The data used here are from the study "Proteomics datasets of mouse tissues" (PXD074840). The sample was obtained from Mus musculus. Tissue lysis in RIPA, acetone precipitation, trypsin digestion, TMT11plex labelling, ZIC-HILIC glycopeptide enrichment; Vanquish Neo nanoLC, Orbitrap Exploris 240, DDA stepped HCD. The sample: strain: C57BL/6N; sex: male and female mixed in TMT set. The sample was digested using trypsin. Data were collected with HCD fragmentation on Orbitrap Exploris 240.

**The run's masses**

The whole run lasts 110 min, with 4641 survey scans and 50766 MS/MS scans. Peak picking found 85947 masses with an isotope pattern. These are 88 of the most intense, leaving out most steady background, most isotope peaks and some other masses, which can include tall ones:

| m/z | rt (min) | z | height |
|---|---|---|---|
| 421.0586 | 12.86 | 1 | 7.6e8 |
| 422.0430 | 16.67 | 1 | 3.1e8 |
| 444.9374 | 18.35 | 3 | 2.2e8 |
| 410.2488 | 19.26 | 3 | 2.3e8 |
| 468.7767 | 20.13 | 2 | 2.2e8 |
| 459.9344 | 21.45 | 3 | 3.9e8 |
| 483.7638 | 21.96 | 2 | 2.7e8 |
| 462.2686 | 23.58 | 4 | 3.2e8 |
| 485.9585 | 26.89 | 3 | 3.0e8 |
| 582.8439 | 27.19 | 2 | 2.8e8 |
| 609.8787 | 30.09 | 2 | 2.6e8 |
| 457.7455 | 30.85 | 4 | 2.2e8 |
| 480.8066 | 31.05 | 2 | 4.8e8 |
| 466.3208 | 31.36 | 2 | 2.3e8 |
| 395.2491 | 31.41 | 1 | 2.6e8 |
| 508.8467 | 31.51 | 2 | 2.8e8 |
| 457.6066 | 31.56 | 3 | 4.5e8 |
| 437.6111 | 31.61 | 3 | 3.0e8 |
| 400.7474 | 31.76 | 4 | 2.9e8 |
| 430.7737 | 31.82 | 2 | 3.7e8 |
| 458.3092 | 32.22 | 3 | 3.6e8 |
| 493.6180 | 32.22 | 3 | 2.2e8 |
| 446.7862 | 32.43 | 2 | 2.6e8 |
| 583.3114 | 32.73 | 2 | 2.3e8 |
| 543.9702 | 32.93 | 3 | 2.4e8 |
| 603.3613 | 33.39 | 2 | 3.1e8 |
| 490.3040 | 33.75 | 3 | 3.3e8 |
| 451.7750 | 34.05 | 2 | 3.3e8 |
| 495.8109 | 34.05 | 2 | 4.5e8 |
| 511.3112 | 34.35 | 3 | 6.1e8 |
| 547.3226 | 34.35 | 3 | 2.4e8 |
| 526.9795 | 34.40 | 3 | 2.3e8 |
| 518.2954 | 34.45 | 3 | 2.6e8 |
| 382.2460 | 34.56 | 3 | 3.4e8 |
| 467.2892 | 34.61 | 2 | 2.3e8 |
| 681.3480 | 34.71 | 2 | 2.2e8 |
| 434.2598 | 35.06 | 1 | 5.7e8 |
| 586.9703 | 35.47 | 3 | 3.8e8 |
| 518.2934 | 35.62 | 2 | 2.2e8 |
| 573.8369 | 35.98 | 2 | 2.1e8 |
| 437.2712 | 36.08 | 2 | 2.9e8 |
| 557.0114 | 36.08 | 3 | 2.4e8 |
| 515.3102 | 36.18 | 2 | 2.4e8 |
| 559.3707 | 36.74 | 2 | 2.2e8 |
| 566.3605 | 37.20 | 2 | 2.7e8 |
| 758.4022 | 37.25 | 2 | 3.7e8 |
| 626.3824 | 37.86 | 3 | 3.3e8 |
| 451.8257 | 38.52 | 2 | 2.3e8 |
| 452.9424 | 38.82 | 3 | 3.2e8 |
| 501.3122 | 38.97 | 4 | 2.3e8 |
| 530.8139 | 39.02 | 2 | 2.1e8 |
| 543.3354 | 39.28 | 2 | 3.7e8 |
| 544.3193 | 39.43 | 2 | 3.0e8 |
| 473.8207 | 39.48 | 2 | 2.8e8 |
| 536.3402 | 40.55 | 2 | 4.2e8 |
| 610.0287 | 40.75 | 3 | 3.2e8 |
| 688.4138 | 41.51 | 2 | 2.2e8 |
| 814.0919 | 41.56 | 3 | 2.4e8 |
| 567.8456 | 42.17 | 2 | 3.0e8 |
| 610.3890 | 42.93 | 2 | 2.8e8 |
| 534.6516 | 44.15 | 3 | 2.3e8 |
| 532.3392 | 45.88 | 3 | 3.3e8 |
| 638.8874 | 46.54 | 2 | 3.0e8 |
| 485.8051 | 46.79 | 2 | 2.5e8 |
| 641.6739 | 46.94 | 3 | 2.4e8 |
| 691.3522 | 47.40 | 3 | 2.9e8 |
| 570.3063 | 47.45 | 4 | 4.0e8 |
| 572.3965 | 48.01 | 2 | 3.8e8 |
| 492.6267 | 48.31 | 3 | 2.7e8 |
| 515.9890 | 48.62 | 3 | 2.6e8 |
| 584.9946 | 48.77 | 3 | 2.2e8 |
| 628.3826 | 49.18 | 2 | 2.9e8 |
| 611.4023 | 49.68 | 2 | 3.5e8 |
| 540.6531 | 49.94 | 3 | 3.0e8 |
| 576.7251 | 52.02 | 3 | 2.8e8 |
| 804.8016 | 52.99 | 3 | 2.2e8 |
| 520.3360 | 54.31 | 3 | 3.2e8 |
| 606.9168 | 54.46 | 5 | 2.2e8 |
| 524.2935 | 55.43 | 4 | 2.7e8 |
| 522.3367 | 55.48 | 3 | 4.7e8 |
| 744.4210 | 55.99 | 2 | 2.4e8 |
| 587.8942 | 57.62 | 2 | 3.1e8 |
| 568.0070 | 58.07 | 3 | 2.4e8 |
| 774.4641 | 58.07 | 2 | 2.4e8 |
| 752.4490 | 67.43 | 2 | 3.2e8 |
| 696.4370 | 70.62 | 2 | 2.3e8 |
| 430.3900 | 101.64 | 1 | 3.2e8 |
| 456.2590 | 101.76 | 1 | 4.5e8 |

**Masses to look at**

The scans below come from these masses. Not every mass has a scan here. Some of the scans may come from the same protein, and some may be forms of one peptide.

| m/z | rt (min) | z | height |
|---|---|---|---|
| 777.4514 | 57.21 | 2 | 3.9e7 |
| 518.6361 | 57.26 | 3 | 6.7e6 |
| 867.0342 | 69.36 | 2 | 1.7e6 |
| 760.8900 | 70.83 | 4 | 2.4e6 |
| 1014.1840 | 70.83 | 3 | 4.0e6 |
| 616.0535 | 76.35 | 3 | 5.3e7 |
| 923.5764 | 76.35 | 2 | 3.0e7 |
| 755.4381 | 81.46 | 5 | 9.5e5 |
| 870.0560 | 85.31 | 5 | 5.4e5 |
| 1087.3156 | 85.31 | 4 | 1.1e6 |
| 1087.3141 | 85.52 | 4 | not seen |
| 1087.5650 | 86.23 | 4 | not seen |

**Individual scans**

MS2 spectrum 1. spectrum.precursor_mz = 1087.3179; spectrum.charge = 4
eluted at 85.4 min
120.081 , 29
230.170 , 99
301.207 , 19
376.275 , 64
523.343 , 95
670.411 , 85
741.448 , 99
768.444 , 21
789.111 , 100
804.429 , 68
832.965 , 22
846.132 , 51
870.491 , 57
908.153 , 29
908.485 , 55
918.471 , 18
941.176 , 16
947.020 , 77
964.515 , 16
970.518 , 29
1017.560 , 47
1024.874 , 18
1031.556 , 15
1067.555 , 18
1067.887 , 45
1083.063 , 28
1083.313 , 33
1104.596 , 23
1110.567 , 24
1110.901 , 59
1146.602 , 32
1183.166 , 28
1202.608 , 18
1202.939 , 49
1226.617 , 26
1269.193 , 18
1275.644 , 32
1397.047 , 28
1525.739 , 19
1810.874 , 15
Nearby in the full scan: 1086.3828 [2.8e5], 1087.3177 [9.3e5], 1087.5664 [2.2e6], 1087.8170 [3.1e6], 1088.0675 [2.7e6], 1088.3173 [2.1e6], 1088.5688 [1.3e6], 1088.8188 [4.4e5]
Candidates: {"[TMT6plex]-ASSTLDNLFK[TMT6plex]ELDK[TMT6plex]NGDGEVSYEEFEAFFK[TMT6plex]": "firm, 99%"}
Source protein: Protein S100-G (S100g, P97816)
Interpreted peaks: [(376.275, "y1"), (523.343, "y2"), (670.411, "y3"), (741.448, "y4"), (870.491, "y5"), (1017.560, "y6"), (1146.602, "y7"), (1275.644, "y8"), (1525.739, "y10"), (1810.874, "y13"), (301.207, "b1"), (804.429, "b6"), (918.471, "b7"), (1031.556, "b8"), (768.444, "b10^2"), (832.965, "b11^2"), (947.020, "b13^2"), (846.132, "b17^3"), (908.153, "b19^3"), (941.176, "b20^3"), (1067.555, "b23^3"), (1110.567, "b24^3"), (1202.608, "b26^3"), (1083.063, "parent-NH3^4"), (120.081, "F immonium"), (230.170, "cleaved tag"), (908.485, "b19^3 isotope"), (1067.887, "b23^3 isotope"), (1083.313, "parent-NH3^4 isotope"), (1110.901, "b24^3 isotope"), (1202.939, "b26^3 isotope")]

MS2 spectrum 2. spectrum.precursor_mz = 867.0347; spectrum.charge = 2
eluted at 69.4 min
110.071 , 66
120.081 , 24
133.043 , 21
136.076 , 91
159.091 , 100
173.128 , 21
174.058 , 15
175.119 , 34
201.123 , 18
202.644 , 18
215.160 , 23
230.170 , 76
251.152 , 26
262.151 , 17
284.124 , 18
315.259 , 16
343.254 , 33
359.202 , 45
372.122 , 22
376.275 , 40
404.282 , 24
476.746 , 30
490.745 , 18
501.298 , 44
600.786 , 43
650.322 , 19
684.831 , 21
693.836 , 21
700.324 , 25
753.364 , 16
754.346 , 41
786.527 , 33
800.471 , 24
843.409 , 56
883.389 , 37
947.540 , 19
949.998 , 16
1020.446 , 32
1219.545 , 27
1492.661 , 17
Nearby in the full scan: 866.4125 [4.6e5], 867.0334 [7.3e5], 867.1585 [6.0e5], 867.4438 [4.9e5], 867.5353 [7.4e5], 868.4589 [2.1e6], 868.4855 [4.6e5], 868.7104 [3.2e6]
Candidates: {"[TMT6plex]-LIQSEFPSLLK[TMT6plex]": "tentative, 60%", "anything else": "tentative, 40%"}
Source protein: Protein S100-G (S100g, P97816), if the peptide is right
Interpreted peaks: [(376.275, "y1"), (786.527, "y5"), (343.254, "b1"), (800.471, "b5"), (947.540, "b6"), (315.259, "a1"), (120.081, "F immonium"), (230.170, "cleaved tag")]

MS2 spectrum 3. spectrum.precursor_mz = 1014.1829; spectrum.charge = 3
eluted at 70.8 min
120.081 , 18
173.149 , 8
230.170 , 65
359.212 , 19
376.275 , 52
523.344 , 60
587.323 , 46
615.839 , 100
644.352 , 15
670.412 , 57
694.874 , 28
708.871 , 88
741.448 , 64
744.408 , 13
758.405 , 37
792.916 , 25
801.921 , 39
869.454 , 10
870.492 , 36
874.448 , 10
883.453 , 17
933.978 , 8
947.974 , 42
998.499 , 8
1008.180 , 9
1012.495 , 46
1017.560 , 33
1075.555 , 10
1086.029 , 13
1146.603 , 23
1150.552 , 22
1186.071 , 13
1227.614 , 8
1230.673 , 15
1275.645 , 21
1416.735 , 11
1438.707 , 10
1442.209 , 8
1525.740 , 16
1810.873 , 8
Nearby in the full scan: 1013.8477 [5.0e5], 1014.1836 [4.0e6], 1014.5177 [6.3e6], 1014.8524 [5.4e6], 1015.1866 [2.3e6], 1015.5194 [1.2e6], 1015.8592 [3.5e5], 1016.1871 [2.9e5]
Relative to scan 1, the neutral mass is about 1305.72 Da lighter. The peaks in common include scan 1's y3, y4, y5, y6, y7, y8, y10 and y13.
Candidates: {"[TMT6plex]-ELDK[TMT6plex]NGDGEVSYEEFEAFFK[TMT6plex]": "firm, 99%"}
Source protein: Protein S100-G (S100g, P97816)
Interpreted peaks: [(376.275, "y1"), (523.344, "y2"), (670.412, "y3"), (741.448, "y4"), (870.492, "y5"), (1017.560, "y6"), (1146.603, "y7"), (1275.645, "y8"), (1438.707, "y9"), (1525.740, "y10"), (1810.873, "y13"), (1227.614, "y17^2"), (359.212, "b1"), (587.323, "b3"), (1230.673, "b7"), (615.839, "b7^2"), (644.352, "b8^2"), (1416.735, "b9"), (708.871, "b9^2"), (758.405, "b10^2"), (801.921, "b11^2"), (883.453, "b12^2"), (947.974, "b13^2"), (1012.495, "b14^2"), (1086.029, "b15^2"), (1150.552, "b16^2"), (1186.071, "b17^2"), (792.916, "b11-H2O^2"), (874.448, "b12-H2O^2"), (1008.180, "parent-H2O^3"), (120.081, "F immonium"), (230.170, "cleaved tag")]

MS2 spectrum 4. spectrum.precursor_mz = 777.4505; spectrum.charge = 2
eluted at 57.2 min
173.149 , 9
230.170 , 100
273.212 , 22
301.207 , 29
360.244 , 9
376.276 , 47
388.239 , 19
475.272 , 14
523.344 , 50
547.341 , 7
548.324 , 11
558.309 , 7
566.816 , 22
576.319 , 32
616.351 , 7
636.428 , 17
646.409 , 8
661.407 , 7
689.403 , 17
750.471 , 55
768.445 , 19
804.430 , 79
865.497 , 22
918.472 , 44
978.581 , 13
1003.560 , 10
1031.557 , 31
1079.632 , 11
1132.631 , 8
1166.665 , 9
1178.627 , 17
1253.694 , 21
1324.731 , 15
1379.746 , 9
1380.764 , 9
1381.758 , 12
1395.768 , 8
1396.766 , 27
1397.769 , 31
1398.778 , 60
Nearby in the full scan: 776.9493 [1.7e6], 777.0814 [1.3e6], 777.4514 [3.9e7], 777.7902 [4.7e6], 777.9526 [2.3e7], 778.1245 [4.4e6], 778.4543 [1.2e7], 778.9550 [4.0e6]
Against scan 1, this peptide measures about 2792.36 Da lighter. The peaks in common include scan 1's b1, b6, b7, b8, y1 and y2.
Candidates: {"[TMT6plex]-ASSTLDNLFK[TMT6plex]": "firm, 99%"}
Source protein: Protein S100-G (S100g, P97816)
Interpreted peaks: [(376.276, "y1"), (523.344, "y2"), (636.428, "y3"), (750.471, "y4"), (865.497, "y5"), (978.581, "y6"), (1079.632, "y7"), (1166.665, "y8"), (1253.694, "y9"), (301.207, "b1"), (388.239, "b2"), (475.272, "b3"), (576.319, "b4"), (689.403, "b5"), (804.430, "b6"), (918.472, "b7"), (1031.557, "b8"), (1178.627, "b9"), (558.309, "b4-H2O"), (273.212, "a1"), (360.244, "a2"), (548.324, "a4"), (661.407, "a5"), (1003.560, "a8"), (768.445, "parent-H2O^2"), (230.170, "cleaved tag")]

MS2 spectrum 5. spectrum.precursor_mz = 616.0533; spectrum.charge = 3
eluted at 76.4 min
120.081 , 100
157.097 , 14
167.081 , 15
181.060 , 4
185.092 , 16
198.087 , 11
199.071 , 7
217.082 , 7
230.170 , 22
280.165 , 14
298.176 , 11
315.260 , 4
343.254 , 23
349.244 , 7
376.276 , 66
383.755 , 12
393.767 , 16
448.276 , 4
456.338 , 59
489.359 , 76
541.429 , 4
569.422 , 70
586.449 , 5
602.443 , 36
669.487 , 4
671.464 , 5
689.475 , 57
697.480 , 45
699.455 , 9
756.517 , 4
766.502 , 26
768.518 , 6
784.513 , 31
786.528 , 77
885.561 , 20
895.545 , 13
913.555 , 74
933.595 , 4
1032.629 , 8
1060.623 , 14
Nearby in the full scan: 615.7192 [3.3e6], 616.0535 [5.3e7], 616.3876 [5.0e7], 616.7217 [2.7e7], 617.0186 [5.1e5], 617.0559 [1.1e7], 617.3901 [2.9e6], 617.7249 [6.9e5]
Candidates: {"[TMT6plex]-LLIQSEFPSLLK[TMT6plex]": "firm, 99%"}
Source protein: Protein S100-G (S100g, P97816)
Interpreted peaks: [(376.276, "y1"), (489.359, "y2"), (602.443, "y3"), (689.475, "y4"), (786.528, "y5"), (393.767, "y5^2"), (933.595, "y6"), (343.254, "b1"), (456.338, "b2"), (569.422, "b3"), (697.480, "b4"), (784.513, "b5"), (913.555, "b6"), (1060.623, "b7"), (671.464, "y4-H2O"), (768.518, "y5-H2O"), (766.502, "b5-H2O"), (895.545, "b6-H2O"), (315.260, "a1"), (541.429, "a3"), (669.487, "a4"), (756.517, "a5"), (885.561, "a6"), (1032.629, "a7"), (157.097, "internal PS-CO"), (167.081, "internal PS-H2O"), (185.092, "internal PS"), (199.071, "internal SE-H2O"), (217.082, "internal SE"), (280.165, "internal PSL-H2O"), (298.176, "internal PSL"), (120.081, "F immonium"), (230.170, "cleaved tag")]

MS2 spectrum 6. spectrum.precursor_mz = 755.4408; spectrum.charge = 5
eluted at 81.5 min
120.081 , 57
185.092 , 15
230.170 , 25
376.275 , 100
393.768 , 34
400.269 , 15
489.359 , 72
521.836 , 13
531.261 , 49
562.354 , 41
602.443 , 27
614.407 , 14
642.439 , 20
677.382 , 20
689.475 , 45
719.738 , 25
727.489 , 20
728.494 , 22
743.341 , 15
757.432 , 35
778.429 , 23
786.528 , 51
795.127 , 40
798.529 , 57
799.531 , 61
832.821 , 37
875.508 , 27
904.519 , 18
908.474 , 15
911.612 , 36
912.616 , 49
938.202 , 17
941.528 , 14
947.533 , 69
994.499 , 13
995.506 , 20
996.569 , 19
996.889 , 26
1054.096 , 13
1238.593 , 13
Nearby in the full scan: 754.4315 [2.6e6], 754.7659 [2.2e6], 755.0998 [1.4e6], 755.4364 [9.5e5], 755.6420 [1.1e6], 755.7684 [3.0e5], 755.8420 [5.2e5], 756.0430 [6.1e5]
Relative to scan 5, the neutral mass is about 1927.03 Da heavier. Shared peaks include scan 5's y1, y2, y3, y4, y5 and y5^2.
Candidates: {"[TMT6plex]-EGDPDQLSK[TMT6plex]EELK[TMT6plex]LLIQSEFPSLLK[TMT6plex]": "firm, 99%"}
Source protein: Protein S100-G (S100g, P97816)
Interpreted peaks: [(376.275, "y1"), (489.359, "y2"), (602.443, "y3"), (689.475, "y4"), (786.528, "y5"), (393.768, "y5^2"), (531.261, "b3"), (743.341, "b5"), (719.738, "b13^3"), (757.432, "b14^3"), (795.127, "b15^3"), (832.821, "b16^3"), (875.508, "b17^3"), (904.519, "b18^3"), (947.533, "b19^3"), (185.092, "internal PS"), (120.081, "F immonium"), (230.170, "cleaved tag")]
Probable second peptide in the scan: [TMT6plex]-ILGTLALIDQSETDWK[TMT6plex] (3+), giving y2 562.354, b4 614.407, y3 677.382, b5 727.489, y4 778.429, b6 798.529, b7 911.612, y6 994.499

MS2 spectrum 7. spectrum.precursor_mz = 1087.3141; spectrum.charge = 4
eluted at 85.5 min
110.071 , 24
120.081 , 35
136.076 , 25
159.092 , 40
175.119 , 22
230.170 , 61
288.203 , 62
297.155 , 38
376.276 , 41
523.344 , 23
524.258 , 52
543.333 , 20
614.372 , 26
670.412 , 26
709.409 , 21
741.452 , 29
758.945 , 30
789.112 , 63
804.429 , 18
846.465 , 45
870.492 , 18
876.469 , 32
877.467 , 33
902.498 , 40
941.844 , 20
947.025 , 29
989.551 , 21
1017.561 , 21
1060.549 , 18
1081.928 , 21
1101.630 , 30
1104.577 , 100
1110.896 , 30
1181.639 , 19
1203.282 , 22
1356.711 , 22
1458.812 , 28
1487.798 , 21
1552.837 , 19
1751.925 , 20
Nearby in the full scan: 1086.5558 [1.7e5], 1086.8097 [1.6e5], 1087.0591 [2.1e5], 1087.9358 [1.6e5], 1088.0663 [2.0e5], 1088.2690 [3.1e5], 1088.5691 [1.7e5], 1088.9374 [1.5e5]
Same precursor as scan 1 and at about the same time. Shared peaks include that scan's b6, b13^2, y1, y2, y3, y4, y5 and y6.
Candidates: {"[TMT6plex]-ASSTLDNLFK[TMT6plex]ELDK[TMT6plex]NGDGEVSYEEFEAFFK[TMT6plex]": "good, 90%"}
Source protein: Protein S100-G (S100g, P97816)
Interpreted peaks: [(376.276, "y1"), (523.344, "y2"), (670.412, "y3"), (741.452, "y4"), (870.492, "y5"), (1017.561, "y6"), (804.429, "b6"), (947.025, "b13^2"), (120.081, "F immonium"), (136.076, "Y immonium"), (230.170, "cleaved tag")]

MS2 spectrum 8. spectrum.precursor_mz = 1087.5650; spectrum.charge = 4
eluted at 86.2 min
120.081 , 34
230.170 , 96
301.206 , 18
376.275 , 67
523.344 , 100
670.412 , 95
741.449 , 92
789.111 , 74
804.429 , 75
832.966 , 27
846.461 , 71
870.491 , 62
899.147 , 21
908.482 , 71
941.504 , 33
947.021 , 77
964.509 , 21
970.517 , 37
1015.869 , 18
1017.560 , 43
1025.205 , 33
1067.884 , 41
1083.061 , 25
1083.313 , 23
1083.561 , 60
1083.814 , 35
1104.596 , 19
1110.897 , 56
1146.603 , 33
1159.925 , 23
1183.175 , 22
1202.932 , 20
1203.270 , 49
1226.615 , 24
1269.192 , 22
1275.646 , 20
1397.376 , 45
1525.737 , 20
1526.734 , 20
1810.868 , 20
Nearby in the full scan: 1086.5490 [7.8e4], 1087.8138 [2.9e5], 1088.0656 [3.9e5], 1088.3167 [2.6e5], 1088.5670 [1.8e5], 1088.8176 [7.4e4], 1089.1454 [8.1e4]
Against scan 1, the neutral mass is about 0.99 Da heavier. The peaks in common include scan 1's y3, y4, y5, y6, y7, y8, y10 and y13. Moved by the same mass, divided by the ion's charge: scan 1's b17^3 to 846.461, b19^3 to 908.482, b20^3 to 941.504, b23^3 to 1067.884, b24^3 to 1110.897.
Candidates: {"[TMT6plex]-ASSTLDNLFK[TMT6plex]ELDK[TMT6plex]N[Deamidated]GDGEVSYEEFEAFFK[TMT6plex]": "good, 95%"}
Source protein: Protein S100-G (S100g, P97816)
Interpreted peaks: [(376.275, "y1"), (523.344, "y2"), (670.412, "y3"), (741.449, "y4"), (870.491, "y5"), (1017.560, "y6"), (1146.603, "y7"), (1275.646, "y8"), (1525.737, "y10"), (1810.868, "y13"), (301.206, "b1"), (804.429, "b6"), (832.966, "b11^2"), (947.021, "b13^2"), (789.111, "b15^3"), (1269.192, "b17^2"), (846.461, "b17^3"), (908.482, "b19^3"), (941.504, "b20^3"), (970.517, "b21^3"), (1067.884, "b23^3"), (1110.897, "b24^3"), (1159.925, "b25^3"), (1202.932, "b26^3"), (1226.615, "b27^3"), (1083.061, "parent-H2O^4"), (1083.313, "parent-NH3^4"), (120.081, "F immonium"), (230.170, "cleaved tag"), (1083.561, "parent-NH3^4 isotope"), (1083.814, "parent-NH3^4 2nd isotope"), (1203.270, "b26^3 isotope"), (1526.734, "y10 isotope")]

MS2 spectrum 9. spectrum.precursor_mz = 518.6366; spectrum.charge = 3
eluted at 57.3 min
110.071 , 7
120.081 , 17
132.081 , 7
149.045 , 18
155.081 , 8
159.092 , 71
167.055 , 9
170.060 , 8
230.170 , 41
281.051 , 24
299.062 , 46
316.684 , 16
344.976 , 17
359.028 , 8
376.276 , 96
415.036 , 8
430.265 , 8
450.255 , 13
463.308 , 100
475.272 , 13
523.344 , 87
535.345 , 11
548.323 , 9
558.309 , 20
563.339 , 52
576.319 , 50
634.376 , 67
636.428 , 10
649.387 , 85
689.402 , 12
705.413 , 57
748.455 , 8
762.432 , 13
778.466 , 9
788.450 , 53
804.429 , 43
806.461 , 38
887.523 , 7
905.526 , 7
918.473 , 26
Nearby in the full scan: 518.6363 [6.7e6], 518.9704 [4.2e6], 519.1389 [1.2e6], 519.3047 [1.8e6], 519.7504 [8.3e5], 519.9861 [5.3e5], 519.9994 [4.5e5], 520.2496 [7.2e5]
The same neutral mass as scan 4, at another charge and at about the same time. Shared peaks include scan 4's b3, b4, b5, b6, b7, y1, y2 and y3.
Candidates: {"[TMT6plex]-ASSTLDNLFK[TMT6plex]": "firm, 99%"}
Source protein: Protein S100-G (S100g, P97816)
Interpreted peaks: [(376.276, "y1"), (523.344, "y2"), (636.428, "y3"), (475.272, "b3"), (576.319, "b4"), (689.402, "b5"), (804.429, "b6"), (918.473, "b7"), (558.309, "b4-H2O"), (548.323, "a4"), (120.081, "F immonium"), (230.170, "cleaved tag")]

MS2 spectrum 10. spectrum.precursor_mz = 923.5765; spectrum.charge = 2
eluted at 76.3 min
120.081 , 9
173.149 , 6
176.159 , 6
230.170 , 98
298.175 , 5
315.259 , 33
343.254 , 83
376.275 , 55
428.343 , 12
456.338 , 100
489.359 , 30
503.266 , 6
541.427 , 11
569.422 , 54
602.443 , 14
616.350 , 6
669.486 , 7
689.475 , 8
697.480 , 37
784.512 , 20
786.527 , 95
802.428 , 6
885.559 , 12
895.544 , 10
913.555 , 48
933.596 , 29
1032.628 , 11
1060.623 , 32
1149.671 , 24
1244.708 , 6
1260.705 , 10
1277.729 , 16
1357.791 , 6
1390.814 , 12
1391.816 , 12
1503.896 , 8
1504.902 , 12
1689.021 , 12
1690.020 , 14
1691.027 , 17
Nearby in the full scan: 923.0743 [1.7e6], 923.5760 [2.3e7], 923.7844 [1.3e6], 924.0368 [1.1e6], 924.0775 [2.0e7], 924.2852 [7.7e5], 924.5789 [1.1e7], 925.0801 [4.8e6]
The same neutral mass as scan 5, at another charge and at about the same time. The peaks in common include scan 5's b6, b7, y1, y2, y3, y4, y5 and y6.
Candidates: {"[TMT6plex]-LLIQSEFPSLLK[TMT6plex]": "firm, 99%"}
Source protein: Protein S100-G (S100g, P97816)
Interpreted peaks: [(376.275, "y1"), (489.359, "y2"), (602.443, "y3"), (689.475, "y4"), (786.527, "y5"), (933.596, "y6"), (1149.671, "y8"), (1277.729, "y9"), (1390.814, "y10"), (1503.896, "y11"), (343.254, "b1"), (456.338, "b2"), (569.422, "b3"), (697.480, "b4"), (784.512, "b5"), (913.555, "b6"), (1060.623, "b7"), (1244.708, "b9"), (1357.791, "b10"), (1260.705, "y9-NH3"), (895.544, "b6-H2O"), (315.259, "a1"), (428.343, "a2"), (541.427, "a3"), (669.486, "a4"), (885.559, "a6"), (1032.628, "a7"), (298.175, "internal PSL"), (120.081, "F immonium"), (230.170, "cleaved tag"), (1391.816, "y10 isotope"), (1504.902, "y11 isotope")]

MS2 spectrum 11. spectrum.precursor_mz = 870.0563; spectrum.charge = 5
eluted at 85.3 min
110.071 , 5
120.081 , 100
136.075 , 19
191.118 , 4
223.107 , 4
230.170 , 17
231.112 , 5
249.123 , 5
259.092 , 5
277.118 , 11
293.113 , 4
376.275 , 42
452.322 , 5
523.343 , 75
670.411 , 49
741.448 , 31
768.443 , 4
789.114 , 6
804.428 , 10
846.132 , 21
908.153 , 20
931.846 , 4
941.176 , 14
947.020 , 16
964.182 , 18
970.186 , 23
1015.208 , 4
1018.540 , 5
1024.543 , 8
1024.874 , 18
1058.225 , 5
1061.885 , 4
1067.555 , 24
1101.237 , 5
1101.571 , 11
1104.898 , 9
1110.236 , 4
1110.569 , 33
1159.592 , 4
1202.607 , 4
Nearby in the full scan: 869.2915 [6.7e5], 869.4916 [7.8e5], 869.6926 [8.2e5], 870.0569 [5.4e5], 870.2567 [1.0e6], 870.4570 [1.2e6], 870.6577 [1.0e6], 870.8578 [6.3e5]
Same neutral mass as scan 1, in a different charge state and at about the same time. The peaks in common include that scan's b20^3, b23^3, b24^3, b26^3, y1, y2, y3 and y4.
Candidates: {"[TMT6plex]-ASSTLDNLFK[TMT6plex]ELDK[TMT6plex]NGDGEVSYEEFEAFFK[TMT6plex]": "firm, 99%"}
Source protein: Protein S100-G (S100g, P97816)
Interpreted peaks: [(376.275, "y1"), (523.343, "y2"), (670.411, "y3"), (741.448, "y4"), (804.428, "b6"), (768.443, "b10^2"), (947.020, "b13^2"), (846.132, "b17^3"), (908.153, "b19^3"), (941.176, "b20^3"), (970.186, "b21^3"), (1024.543, "b22^3"), (1067.555, "b23^3"), (1110.569, "b24^3"), (1159.592, "b25^3"), (1202.607, "b26^3"), (249.123, "internal EF-CO"), (259.092, "internal EE"), (277.118, "internal EF"), (293.113, "internal YE"), (120.081, "F immonium"), (136.075, "Y immonium"), (230.170, "cleaved tag"), (1024.874, "b22^3 isotope")]

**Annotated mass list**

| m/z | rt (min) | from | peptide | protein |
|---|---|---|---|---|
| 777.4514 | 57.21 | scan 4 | [TMT6plex]-ASSTLDNLFK[TMT6plex] | S100g |
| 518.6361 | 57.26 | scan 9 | [TMT6plex]-ASSTLDNLFK[TMT6plex] | S100g |
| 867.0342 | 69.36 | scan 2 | [TMT6plex]-LIQSEFPSLLK[TMT6plex] (uncertain) | S100g, if the peptide is right |
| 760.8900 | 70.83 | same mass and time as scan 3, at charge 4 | [TMT6plex]-ELDK[TMT6plex]NGDGEVSYEEFEAFFK[TMT6plex] | S100g |
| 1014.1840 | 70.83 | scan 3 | [TMT6plex]-ELDK[TMT6plex]NGDGEVSYEEFEAFFK[TMT6plex] | S100g |
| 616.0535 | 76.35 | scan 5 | [TMT6plex]-LLIQSEFPSLLK[TMT6plex] | S100g |
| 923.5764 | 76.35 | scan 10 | [TMT6plex]-LLIQSEFPSLLK[TMT6plex] | S100g |
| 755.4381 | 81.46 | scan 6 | [TMT6plex]-EGDPDQLSK[TMT6plex]EELK[TMT6plex]LLIQSEFPSLLK[TMT6plex] | S100g |
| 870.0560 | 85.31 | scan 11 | [TMT6plex]-ASSTLDNLFK[TMT6plex]ELDK[TMT6plex]NGDGEVSYEEFEAFFK[TMT6plex] | S100g |
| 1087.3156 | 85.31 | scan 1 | [TMT6plex]-ASSTLDNLFK[TMT6plex]ELDK[TMT6plex]NGDGEVSYEEFEAFFK[TMT6plex] | S100g |
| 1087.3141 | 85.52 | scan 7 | [TMT6plex]-ASSTLDNLFK[TMT6plex]ELDK[TMT6plex]NGDGEVSYEEFEAFFK[TMT6plex] | S100g |
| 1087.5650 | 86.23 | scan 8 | [TMT6plex]-ASSTLDNLFK[TMT6plex]ELDK[TMT6plex]N[Deamidated]GDGEVSYEEFEAFFK[TMT6plex] | S100g |

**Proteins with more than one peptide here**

- Scans 1, 3, 4, 5, 6, 7, 8, 9, 10 and 11: 5 peptides of Protein S100-G (S100g, P97816). These scans cover residues 21-75 of its 79 residues. Scan 2 may belong here too.